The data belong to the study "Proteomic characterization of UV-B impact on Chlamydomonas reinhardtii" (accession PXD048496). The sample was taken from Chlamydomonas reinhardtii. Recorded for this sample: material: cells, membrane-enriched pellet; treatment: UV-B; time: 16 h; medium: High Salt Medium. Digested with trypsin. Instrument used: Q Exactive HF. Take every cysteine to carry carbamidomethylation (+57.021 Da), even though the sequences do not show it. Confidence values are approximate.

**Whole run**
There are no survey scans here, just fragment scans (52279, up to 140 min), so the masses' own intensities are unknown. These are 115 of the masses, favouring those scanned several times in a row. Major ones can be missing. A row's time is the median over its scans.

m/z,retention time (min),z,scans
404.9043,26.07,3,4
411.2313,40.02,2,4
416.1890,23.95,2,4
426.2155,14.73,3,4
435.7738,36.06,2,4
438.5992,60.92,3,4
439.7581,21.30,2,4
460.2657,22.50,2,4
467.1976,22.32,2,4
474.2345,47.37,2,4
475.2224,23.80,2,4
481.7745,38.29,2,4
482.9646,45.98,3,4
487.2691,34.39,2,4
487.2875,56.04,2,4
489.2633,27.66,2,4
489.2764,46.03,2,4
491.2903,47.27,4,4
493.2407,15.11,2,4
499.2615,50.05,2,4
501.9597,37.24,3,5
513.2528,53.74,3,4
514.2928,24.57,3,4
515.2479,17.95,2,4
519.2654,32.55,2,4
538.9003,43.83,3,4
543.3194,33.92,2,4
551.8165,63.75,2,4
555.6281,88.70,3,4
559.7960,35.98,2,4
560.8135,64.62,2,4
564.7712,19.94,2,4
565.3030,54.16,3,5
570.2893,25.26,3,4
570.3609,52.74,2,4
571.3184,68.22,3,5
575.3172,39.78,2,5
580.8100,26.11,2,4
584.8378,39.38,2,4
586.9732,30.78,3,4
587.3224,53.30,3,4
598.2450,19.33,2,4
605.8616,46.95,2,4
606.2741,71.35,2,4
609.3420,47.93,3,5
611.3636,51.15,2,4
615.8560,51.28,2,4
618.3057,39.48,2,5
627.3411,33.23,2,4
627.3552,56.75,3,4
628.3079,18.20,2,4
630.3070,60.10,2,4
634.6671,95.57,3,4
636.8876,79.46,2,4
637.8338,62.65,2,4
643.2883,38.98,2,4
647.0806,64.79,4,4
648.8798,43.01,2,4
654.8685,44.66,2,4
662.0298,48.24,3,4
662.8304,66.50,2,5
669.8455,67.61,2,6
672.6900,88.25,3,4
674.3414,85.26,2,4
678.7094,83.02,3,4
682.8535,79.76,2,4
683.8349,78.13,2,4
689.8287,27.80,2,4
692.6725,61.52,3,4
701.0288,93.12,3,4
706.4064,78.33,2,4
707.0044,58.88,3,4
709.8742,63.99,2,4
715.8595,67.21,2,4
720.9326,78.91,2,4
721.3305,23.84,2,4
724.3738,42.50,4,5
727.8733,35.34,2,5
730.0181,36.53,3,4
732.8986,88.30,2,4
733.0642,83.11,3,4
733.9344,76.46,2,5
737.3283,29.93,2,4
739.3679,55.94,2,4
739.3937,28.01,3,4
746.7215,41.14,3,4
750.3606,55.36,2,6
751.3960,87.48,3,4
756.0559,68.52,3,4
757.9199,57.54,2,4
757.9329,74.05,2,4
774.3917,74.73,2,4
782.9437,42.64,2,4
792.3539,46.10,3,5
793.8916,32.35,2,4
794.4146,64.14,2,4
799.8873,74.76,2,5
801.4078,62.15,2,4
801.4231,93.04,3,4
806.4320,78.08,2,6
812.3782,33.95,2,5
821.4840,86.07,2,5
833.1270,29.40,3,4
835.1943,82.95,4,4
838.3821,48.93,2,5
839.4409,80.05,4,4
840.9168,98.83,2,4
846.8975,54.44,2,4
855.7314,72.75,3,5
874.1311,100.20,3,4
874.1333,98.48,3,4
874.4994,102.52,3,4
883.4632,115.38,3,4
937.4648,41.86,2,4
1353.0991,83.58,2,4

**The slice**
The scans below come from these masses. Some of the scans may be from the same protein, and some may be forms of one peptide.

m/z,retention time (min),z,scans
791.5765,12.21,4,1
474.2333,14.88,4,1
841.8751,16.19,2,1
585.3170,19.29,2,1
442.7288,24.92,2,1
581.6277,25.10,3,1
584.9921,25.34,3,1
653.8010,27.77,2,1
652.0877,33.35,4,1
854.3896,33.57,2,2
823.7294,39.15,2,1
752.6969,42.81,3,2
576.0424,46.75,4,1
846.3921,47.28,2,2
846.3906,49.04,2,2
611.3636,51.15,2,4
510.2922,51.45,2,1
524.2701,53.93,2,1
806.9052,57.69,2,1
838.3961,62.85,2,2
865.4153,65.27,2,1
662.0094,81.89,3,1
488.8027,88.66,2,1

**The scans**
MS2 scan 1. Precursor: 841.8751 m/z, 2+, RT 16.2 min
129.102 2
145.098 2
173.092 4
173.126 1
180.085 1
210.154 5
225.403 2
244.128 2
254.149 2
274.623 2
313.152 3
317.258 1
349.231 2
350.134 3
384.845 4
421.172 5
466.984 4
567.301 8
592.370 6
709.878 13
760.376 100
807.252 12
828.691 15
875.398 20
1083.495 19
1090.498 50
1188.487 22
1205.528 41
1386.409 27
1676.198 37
Fragment matches:
  760.376 y7
  875.398 y8
  1090.498 y10
  1205.528 y11
  173.092 b2
  244.128 b3
  1188.487 y11-NH3
  313.152 b4-H2O
  145.098 a2
  350.134 int. SFD
  421.172 int. ASFD
Match: TAASFDSQDPASMQAR (90%)
Protein: SET domain-containing protein (CHLRE_13g581900v5, A0A2K3D0F0)

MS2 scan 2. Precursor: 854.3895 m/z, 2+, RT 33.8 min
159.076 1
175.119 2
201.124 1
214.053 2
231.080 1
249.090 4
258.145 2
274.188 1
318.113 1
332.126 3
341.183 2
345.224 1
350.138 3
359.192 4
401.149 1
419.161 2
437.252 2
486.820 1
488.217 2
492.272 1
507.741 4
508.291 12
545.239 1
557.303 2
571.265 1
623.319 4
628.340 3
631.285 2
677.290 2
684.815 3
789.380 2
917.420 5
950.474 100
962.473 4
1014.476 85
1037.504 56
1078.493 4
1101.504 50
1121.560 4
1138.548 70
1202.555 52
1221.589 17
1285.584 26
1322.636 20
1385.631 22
Fragment matches:
  175.119 y1
  274.188 y2
  437.252 y3
  508.291 y4
  623.319 y5
  917.420 y7
  1014.476 y8
  507.741 y8²⁺
  1101.504 y9
  1202.555 y10
  159.076 b2
  258.145 b3
  359.192 b4
  950.474 y8-CH4SO
  1037.504 y9-CH4SO
  1138.548 y10-CH4SO
  1285.584 y11-CH4SO
  341.183 b4-H2O
  488.217 b5-H2O
  332.126 int. TM[Oxidation]T-H2O
  350.138 int. TM[Oxidation]T
Match: SAVTM[Oxidation]TSPFM[Oxidation]DAYVR (99%)
Protein: Malate synthase (MS1, Q6X898)

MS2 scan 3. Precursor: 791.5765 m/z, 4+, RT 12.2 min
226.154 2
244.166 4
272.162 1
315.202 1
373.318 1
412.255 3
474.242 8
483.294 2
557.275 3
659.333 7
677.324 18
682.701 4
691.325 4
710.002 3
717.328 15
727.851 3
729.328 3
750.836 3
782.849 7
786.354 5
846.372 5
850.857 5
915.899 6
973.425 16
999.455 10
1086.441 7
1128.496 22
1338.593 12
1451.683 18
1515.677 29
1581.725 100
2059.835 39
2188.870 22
Fragment matches:
  474.242 y5
  717.328 y8
  846.372 y9
  786.354 b14²⁺
  2059.835 b18
  2188.870 b19
  1086.441 y11-H2O
Match: RLEAGEVEEGDRDDEEDDEEEGGEGGQGR (90%)
Protein: Pseudouridine synthase I TruA alpha/beta domain-containing protein (CHLRE_03g152950v5, A0A2K3DVV0)

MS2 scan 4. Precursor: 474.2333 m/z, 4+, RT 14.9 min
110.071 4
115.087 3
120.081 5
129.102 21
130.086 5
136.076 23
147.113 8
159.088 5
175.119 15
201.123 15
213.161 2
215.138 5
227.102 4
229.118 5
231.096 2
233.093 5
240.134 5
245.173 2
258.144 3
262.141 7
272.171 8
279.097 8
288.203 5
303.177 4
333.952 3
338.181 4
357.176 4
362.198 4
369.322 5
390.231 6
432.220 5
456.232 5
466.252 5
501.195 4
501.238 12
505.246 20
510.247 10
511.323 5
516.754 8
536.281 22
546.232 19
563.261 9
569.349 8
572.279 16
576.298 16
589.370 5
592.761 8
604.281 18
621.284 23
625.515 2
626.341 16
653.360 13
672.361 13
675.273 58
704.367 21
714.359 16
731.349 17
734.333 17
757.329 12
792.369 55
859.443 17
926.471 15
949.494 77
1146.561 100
Fragment matches:
  147.113 y1
  262.141 y2
  390.231 y3
  576.298 y5
  792.369 y7
  1146.561 y10
  279.097 b2
  129.102 y1-H2O
  130.086 y1-NH3
  357.176 int. IEN
  136.076 imm Y
Match: YDIENLPEKTDADKDK (90%)
Protein: TMEM205-like domain-containing protein (CHLRE_11g477500v5, A0A2K3D8G1)

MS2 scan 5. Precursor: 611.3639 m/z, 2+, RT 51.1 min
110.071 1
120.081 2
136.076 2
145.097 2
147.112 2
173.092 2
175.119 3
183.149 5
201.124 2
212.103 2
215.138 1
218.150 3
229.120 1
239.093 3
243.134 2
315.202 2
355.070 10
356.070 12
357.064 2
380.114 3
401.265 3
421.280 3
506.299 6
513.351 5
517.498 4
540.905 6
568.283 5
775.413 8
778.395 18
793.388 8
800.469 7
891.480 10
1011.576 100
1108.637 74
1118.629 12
Fragment matches:
  147.112 y1
  218.150 y2
  1011.576 y9
  506.299 y9²⁺
  1108.637 y10
  778.395 b7
  891.480 b8
  201.124 y2-NH3
  183.149 a2
  212.103 int. PN
  215.138 int. EL-CO
  243.134 int. EL
Match: LPPNVQELLAK (98%)
Protein: Uncharacterized protein (CHLRE_12g558600v5, A0A2K3D5P3)

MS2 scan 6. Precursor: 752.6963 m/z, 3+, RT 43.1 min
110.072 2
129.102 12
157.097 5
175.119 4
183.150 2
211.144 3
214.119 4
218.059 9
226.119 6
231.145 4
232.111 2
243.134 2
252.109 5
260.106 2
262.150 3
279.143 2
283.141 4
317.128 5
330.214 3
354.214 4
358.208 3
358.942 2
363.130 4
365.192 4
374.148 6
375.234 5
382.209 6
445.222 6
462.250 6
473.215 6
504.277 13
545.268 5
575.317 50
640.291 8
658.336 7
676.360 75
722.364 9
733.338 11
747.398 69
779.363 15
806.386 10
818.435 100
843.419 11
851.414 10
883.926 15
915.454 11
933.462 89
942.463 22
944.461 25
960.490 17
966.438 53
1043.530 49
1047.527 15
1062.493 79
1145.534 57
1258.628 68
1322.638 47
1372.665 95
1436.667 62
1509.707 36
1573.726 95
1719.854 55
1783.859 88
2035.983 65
Fragment matches:
  175.119 y1
  262.150 y2
  375.234 y3
  504.277 y4
  575.317 y5
  676.360 y6
  747.398 y7
  818.435 y8
  933.462 y9
  1062.493 y10
  1322.638 y12
  1436.667 y13
  1573.726 y14
  1783.859 y16
  157.097 b2
  214.119 b3
  374.148 b4
  473.215 b5
  1047.527 b10
  358.208 y3-NH3
  365.192 y7-H2O²⁺
  915.454 y9-H2O
  1145.534 y11-CH4SO
  1258.628 y12-CH4SO
  1372.665 y13-CH4SO
  1719.854 y16-CH4SO
  883.926 y16-NH3²⁺
  2035.983 y19-CH4SO
  129.102 a2
  445.222 a5
  183.150 int. PI-CO
  211.144 int. PI
  218.059 int. GC
  232.111 int. CV-CO
  243.134 int. EI
  252.109 int. HN
  260.106 int. CV
  317.128 int. VGC
  722.364 int. PIHNLM[Oxidation]
  110.072 imm H
Match: GVGCVPIHNLM[Oxidation]EDAATAEISR (99%)
Protein: Malate synthase (MS1, Q6X898)

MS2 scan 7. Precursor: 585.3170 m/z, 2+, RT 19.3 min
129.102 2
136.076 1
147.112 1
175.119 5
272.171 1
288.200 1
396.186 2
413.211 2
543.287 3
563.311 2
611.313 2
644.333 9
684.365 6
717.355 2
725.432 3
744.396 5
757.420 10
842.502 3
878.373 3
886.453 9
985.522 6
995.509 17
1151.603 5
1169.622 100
Fragment matches:
  175.119 y1
  543.287 y5
  644.333 y6
  757.420 y7
  886.453 y8
  985.522 y9
  413.211 b3
  684.365 b6
  995.509 b9
  396.186 b3-NH3
  1169.622 p
Match: [Formyl]-RVEITGPVDR (90%)
Protein: Malate synthase (MS1, Q6X898)

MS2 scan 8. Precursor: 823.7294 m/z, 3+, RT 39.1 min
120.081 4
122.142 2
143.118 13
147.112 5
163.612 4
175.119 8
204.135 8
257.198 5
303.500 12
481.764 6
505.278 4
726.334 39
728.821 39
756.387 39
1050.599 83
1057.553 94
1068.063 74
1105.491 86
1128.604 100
Fragment matches: no assignments
Match: no confident match

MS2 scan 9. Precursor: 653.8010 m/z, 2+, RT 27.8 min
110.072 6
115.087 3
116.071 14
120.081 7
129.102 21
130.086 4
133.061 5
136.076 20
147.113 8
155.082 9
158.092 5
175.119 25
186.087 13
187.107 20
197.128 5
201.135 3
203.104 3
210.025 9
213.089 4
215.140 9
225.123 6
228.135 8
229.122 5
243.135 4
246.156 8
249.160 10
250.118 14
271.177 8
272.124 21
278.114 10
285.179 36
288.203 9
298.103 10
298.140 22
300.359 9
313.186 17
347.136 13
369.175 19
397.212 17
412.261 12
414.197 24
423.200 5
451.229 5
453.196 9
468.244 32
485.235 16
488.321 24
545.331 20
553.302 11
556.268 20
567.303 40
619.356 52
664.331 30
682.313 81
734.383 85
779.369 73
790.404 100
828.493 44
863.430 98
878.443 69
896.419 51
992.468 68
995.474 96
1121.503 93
Fragment matches:
  175.119 y1
  288.203 y2
  488.321 y4
  619.356 y5
  734.383 y6
  863.430 y7
  992.468 y8
  1121.503 y9
  186.087 b2
  271.177 y2-NH3
  298.103 b3-NH3
  158.092 a2
Match: ANEEEDMSLLR (99%)
Protein: SET domain-containing protein (CHLRE_13g581900v5, A0A2K3D0F0)

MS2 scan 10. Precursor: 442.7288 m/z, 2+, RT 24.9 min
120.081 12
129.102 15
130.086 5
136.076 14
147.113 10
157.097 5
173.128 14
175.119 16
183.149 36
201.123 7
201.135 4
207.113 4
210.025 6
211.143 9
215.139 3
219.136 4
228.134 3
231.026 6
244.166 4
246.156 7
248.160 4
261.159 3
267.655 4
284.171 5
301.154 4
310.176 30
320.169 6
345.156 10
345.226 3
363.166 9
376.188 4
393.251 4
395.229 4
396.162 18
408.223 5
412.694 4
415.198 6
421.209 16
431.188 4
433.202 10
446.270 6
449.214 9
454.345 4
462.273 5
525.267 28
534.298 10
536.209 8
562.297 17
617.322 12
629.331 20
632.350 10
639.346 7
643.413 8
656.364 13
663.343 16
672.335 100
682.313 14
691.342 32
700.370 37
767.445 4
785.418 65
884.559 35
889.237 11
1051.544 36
Fragment matches:
  147.113 y1
  248.160 y2
  395.229 y3
  629.331 y5
  700.370 y6
  129.102 y1-H2O
  130.086 y1-NH3
  525.267 y4-NH3
  157.097 a2
  228.134 a3
  120.081 imm F
Match: SPASFFTK (98%)
Protein: Putative ABC transporter (CrMRP2, Q50JT7)

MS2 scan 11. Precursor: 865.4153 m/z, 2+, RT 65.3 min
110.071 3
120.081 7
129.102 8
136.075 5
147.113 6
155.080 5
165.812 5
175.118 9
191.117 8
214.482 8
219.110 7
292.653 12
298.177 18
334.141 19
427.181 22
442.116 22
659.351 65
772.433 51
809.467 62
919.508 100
Fragment matches:
  175.118 y1
  659.351 y5
  772.433 y6
  919.508 y7
  219.110 b2
  334.141 b3
  191.117 a2
  120.081 imm F
  136.075 imm Y
Match: AFDAENYFIQENLR (90%)
Protein: Putative ABC transporter (CrMRP2, Q50JT7)

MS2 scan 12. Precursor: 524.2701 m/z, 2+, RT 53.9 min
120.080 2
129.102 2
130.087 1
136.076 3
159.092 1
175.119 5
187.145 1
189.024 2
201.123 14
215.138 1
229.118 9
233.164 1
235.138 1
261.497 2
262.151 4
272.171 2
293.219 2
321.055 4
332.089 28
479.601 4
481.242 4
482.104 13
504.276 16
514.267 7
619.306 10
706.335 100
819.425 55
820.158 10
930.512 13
Fragment matches:
  175.119 y1
  262.151 y2
  504.276 y4
  619.306 y5
  706.335 y6
  819.425 y7
  229.118 b2
  201.123 a2
Match: DLISDLESR (99%)
Protein: Tyrosine specific protein phosphatases domain-containing protein (CHLRE_06g284650v5, A8J277)

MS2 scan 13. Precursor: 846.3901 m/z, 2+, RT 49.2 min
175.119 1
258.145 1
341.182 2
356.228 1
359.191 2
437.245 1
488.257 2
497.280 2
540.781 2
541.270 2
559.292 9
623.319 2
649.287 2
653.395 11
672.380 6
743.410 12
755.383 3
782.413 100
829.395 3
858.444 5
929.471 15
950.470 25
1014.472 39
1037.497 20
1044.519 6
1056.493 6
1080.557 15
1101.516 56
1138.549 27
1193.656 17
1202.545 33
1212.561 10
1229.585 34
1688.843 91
Relative to scan 2, this peptide measures about 16.00 Da lighter. Recurring here: scan 2's b3, b4, y1, y3, y5, y8, y9 and y10.
Fragment matches:
  175.119 y1
  437.245 y3
  623.319 y5
  1014.472 y8
  1101.516 y9
  1202.545 y10
  258.145 b3
  359.191 b4
  950.470 y8-CH4SO
  1138.549 y10-CH4SO
  341.182 b4-H2O
Match: SAVTMTSPFM[Oxidation]DAYVR (99%)
Protein: Malate synthase (MS1, Q6X898)

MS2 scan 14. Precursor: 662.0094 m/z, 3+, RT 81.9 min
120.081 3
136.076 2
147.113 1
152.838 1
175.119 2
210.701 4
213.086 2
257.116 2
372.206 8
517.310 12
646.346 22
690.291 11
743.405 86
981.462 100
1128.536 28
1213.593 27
Fragment matches:
  175.119 y1
  517.310 y5
  646.346 y6
  743.405 y7
  372.206 y7²⁺
  257.116 b2
  981.462 b9
  1128.536 b10
  213.086 int. PD
  120.081 imm F
Match: [Formyl]-DLDAGRLPDFLPETAAVR (40%)
Protein: Malate synthase (MS1, Q6X898), if the peptide is right

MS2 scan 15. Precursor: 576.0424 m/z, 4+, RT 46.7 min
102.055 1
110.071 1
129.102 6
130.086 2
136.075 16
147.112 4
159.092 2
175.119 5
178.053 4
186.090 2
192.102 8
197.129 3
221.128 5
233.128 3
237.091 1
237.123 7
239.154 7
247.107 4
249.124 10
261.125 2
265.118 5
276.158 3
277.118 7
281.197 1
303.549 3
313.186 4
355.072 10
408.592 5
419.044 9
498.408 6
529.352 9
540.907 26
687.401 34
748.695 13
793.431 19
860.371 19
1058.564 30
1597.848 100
Fragment matches:
  147.112 y1
  276.158 y2
  687.401 y6
  1058.564 y9
  1597.848 y14
  265.118 b2
  129.102 y1-H2O
  130.086 y1-NH3
  247.107 b2-H2O
  237.123 a2
  221.128 int. TF-CO
  233.128 int. YP-CO
  249.124 int. TF
  261.125 int. YP
  277.118 int. FE
  313.186 int. PSK
  102.055 imm E
  136.075 imm Y
  159.092 imm W
Match: YTFEYPAGWKEEIPSKVEK (90%)
Protein: PsbP C-terminal domain-containing protein (CHLRE_03g198850v5, A8IXV0)

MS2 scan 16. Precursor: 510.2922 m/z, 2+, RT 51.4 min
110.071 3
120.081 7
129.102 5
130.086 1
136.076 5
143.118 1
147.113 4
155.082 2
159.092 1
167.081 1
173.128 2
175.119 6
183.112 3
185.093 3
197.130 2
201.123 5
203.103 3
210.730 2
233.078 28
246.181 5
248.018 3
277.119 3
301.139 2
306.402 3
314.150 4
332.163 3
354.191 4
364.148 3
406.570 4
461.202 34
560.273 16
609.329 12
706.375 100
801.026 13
Fragment matches:
  147.113 y1
  246.181 y2
  609.329 y5
  706.375 y6
  201.123 b2
  129.102 y1-H2O
  130.086 y1-NH3
  183.112 b2-H2O
  173.128 a2
  167.081 int. PS-H2O
  185.093 int. PS
  277.119 int. FE
  314.150 int. PSF-H2O
  332.163 int. PSF
  364.148 int. SFE
  461.202 int. PSFE
  560.273 int. PSFEV
  120.081 imm F
Match: LSIPSFEVK (99%)
Protein: Putative ABC transporter (CrMRP2, Q50JT7)

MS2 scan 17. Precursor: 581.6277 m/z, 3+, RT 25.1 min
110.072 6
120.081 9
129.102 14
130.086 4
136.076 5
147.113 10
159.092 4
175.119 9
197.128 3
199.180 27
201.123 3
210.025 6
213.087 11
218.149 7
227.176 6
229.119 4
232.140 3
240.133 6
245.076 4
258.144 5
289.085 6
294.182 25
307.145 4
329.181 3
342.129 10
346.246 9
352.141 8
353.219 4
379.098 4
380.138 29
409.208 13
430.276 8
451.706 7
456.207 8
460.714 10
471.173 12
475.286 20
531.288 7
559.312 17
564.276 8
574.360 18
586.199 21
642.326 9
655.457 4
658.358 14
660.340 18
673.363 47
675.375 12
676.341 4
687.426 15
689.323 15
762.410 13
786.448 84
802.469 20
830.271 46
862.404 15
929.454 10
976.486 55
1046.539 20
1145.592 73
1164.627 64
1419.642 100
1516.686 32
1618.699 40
Fragment matches:
  147.113 y1
  218.149 y2
  346.246 y3
  475.286 y4
  574.360 y5
  687.426 y6
  802.469 y7
  1046.539 y9
  1419.642 y12
  1516.686 y13
  227.176 b2
  129.102 y1-H2O
  130.086 y1-NH3
  201.123 y2-NH3
  199.180 a2
  329.181 int. EKA
  342.129 int. PDE
  471.173 int. PDEE
  586.199 int. PDEED
Match: LIPDEEDEDLVEKAK (99%)
Protein: Maintenance of Photosystem II under High light 2 C-terminal domain-containing protein (CHLRE_06g256250v5, A8HY43)

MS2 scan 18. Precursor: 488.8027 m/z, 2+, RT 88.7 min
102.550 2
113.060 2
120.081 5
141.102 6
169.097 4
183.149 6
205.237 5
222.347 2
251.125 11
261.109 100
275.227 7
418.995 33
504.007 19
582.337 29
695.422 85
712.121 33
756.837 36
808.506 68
Fragment matches:
  582.337 y4
  695.422 y5
  808.506 y6
  169.097 b2
  141.102 a2
  120.081 imm F
Match: APLLFFLR (90%)
Protein: Putative ABC transporter (CrMRP2, Q50JT7)

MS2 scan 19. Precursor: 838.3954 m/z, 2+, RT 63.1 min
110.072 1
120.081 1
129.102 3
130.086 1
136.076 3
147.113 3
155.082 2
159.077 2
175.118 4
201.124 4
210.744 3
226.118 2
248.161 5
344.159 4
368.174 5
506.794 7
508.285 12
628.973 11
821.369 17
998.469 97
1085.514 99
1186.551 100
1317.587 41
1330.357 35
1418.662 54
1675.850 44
Against scan 13, the neutral mass is about 15.99 Da lighter. Recurring here: that scan's y1. Shifted by that mass: scan 13's y8 to 998.469, y9 to 1085.514, y10 to 1186.551.
Fragment matches:
  175.118 y1
  508.285 y4
  998.469 y8
  1085.514 y9
  1186.551 y10
  1317.587 y11
  1418.662 y12
  159.077 b2
  201.124 int. VT
  120.081 imm F
  136.076 imm Y
Match: SAVTMTSPFMDAYVR (99%)
Protein: Malate synthase (MS1, Q6X898)

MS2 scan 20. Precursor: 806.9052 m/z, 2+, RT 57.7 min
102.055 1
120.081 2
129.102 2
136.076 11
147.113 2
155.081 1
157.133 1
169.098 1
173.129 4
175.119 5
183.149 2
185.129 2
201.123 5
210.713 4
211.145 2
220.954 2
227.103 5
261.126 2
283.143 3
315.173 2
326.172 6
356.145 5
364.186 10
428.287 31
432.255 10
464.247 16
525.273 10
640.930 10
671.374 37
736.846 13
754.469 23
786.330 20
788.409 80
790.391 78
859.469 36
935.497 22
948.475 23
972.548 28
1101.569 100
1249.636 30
Fragment matches:
  147.113 y1
  671.374 y6
  948.475 y8
  1249.636 y11
  201.123 b2
  364.186 b3
  129.102 y1-H2O
  173.129 a2
  102.055 imm E
  120.081 imm F
  136.076 imm Y
Match: SLYFGPYNPEALNK (90%)
Protein: Putative ABC transporter (CrMRP2, Q50JT7)

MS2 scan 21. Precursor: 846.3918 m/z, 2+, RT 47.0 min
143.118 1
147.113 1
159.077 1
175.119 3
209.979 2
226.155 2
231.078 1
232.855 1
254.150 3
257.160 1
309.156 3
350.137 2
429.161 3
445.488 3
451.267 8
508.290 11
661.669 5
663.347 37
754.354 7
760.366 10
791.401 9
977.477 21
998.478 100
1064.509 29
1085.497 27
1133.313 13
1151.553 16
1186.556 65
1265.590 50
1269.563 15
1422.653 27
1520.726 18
Against scan 2, this peptide measures about 16.00 Da lighter. Shared peaks include that scan's b2, y1 and y4. Moved by the same mass: that scan's y8 to 998.478, y10 to 1186.556.
Fragment matches:
  175.119 y1
  508.290 y4
  754.354 y6
  998.478 y8
  1186.556 y10
  159.077 b2
  257.160 y2-NH3
  350.137 int. TM[Oxidation]T
Match: SAVTM[Oxidation]TSPFMDAYVR (99%)
Protein: Malate synthase (MS1, Q6X898)

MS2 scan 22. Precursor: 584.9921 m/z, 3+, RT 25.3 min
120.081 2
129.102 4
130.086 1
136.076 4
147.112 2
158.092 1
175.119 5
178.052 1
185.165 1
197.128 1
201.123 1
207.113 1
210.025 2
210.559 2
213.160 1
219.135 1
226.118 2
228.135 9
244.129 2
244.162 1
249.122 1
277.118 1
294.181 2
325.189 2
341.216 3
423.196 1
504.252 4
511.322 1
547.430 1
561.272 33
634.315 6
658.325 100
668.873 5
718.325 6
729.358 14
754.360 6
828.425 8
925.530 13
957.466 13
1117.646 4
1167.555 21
Fragment matches:
  175.119 y1
  504.252 y6
  561.272 y7
  658.325 y8
  729.358 y9
  828.425 y10
  957.466 y11
  228.135 b2
  341.216 b3
  925.530 b8
  158.092 y1-NH3
  185.165 int. IV-CO
  213.160 int. IV
  226.118 int. APG
  244.129 int. DK
Match: VQIVDKLEVAPGGGAGSR (99%)
Protein: SET domain-containing protein (CHLRE_13g581900v5, A0A2K3D0F0)

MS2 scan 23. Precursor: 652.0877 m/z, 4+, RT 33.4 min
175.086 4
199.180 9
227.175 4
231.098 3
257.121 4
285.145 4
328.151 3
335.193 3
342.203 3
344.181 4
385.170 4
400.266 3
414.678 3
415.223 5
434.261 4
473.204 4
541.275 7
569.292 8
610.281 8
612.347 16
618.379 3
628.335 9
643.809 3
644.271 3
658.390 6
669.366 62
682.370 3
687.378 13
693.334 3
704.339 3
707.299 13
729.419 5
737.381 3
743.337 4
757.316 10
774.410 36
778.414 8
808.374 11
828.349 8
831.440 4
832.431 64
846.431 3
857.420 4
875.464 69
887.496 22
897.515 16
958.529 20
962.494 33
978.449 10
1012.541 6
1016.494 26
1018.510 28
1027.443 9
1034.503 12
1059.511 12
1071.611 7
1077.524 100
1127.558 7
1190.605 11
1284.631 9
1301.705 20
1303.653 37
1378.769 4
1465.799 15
Fragment matches:
  658.390 y7
  729.419 y8
  897.515 y10
  1012.541 y11
  628.335 y13²⁺
  1465.799 y15
  610.281 b7
  757.316 b8
  828.349 b9
  414.678 b9²⁺
  1027.443 b11
Match: GVHAMGGM[Oxidation]AAQIPIKDDPAANAAALAK (70%); else GVHAM[Oxidation]GGMAAQIPIKDDPAANAAALAK (20%)
Protein: Malate synthase (MS1, Q6X898)

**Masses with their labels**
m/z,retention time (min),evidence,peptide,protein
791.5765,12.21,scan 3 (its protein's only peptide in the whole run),RLEAGEVEEGDRDDEEDDEEEGGEGGQGR,Pseudouridine synthase I TruA alpha/beta domain-containing protein (A0A2K3DVV0) (rests on one peptide)
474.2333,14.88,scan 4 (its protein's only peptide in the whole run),YDIENLPEKTDADKDK,TMEM205-like domain-containing protein (A0A2K3D8G1) (rests on one peptide)
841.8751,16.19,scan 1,TAASFDSQDPASMQAR,SET domain-containing protein (A0A2K3D0F0)
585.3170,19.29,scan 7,[Formyl]-RVEITGPVDR,MS1
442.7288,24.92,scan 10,SPASFFTK,CrMRP2
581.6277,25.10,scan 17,LIPDEEDEDLVEKAK,Maintenance of Photosystem II under High light 2 C-terminal domain-containing protein (A8HY43)
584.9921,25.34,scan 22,VQIVDKLEVAPGGGAGSR,SET domain-containing protein (A0A2K3D0F0)
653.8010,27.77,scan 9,ANEEEDMSLLR,SET domain-containing protein (A0A2K3D0F0)
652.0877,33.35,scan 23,GVHAMGGM[Oxidation]AAQIPIKDDPAANAAALAK (site uncertain),MS1
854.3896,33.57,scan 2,SAVTM[Oxidation]TSPFM[Oxidation]DAYVR,MS1
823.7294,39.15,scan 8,unknown,-
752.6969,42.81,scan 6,GVGCVPIHNLM[Oxidation]EDAATAEISR,MS1
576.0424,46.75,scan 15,YTFEYPAGWKEEIPSKVEK,PsbP C-terminal domain-containing protein (A8IXV0)
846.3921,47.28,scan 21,SAVTM[Oxidation]TSPFMDAYVR,MS1
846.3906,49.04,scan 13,SAVTMTSPFM[Oxidation]DAYVR,MS1
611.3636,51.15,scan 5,LPPNVQELLAK,Uncharacterized protein (A0A2K3D5P3)
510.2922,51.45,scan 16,LSIPSFEVK,CrMRP2
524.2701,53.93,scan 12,DLISDLESR,Tyrosine specific protein phosphatases domain-containing protein (A8J277)
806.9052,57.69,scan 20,SLYFGPYNPEALNK,CrMRP2
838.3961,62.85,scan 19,SAVTMTSPFMDAYVR,MS1
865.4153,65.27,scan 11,AFDAENYFIQENLR,CrMRP2
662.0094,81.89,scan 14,[Formyl]-DLDAGRLPDFLPETAAVR (only a guess),"MS1, if the peptide is right"
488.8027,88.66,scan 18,APLLFFLR,CrMRP2

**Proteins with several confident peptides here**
- Scans 1, 9 and 22: 3 peptides of SET domain-containing protein (CHLRE_13g581900v5, A0A2K3D0F0). These scans cover residues 267-282, 451-461 and 647-664 of its 776 residues.
- Scans 2, 6, 7, 13, 19, 21 and 23: 4 peptides of Malate synthase (MS1, Q6X898). These scans cover residues 90-99, 300-314, 324-350 and 441-461 of its 546 residues. Scan 14 may belong here too.
- Scans 10, 11, 16, 18 and 20: 5 peptides of Putative ABC transporter (CrMRP2, Q50JT7). These scans cover residues 438-446, 621-634, 888-895, 996-1009 and 1384-1391 of its 1416 residues.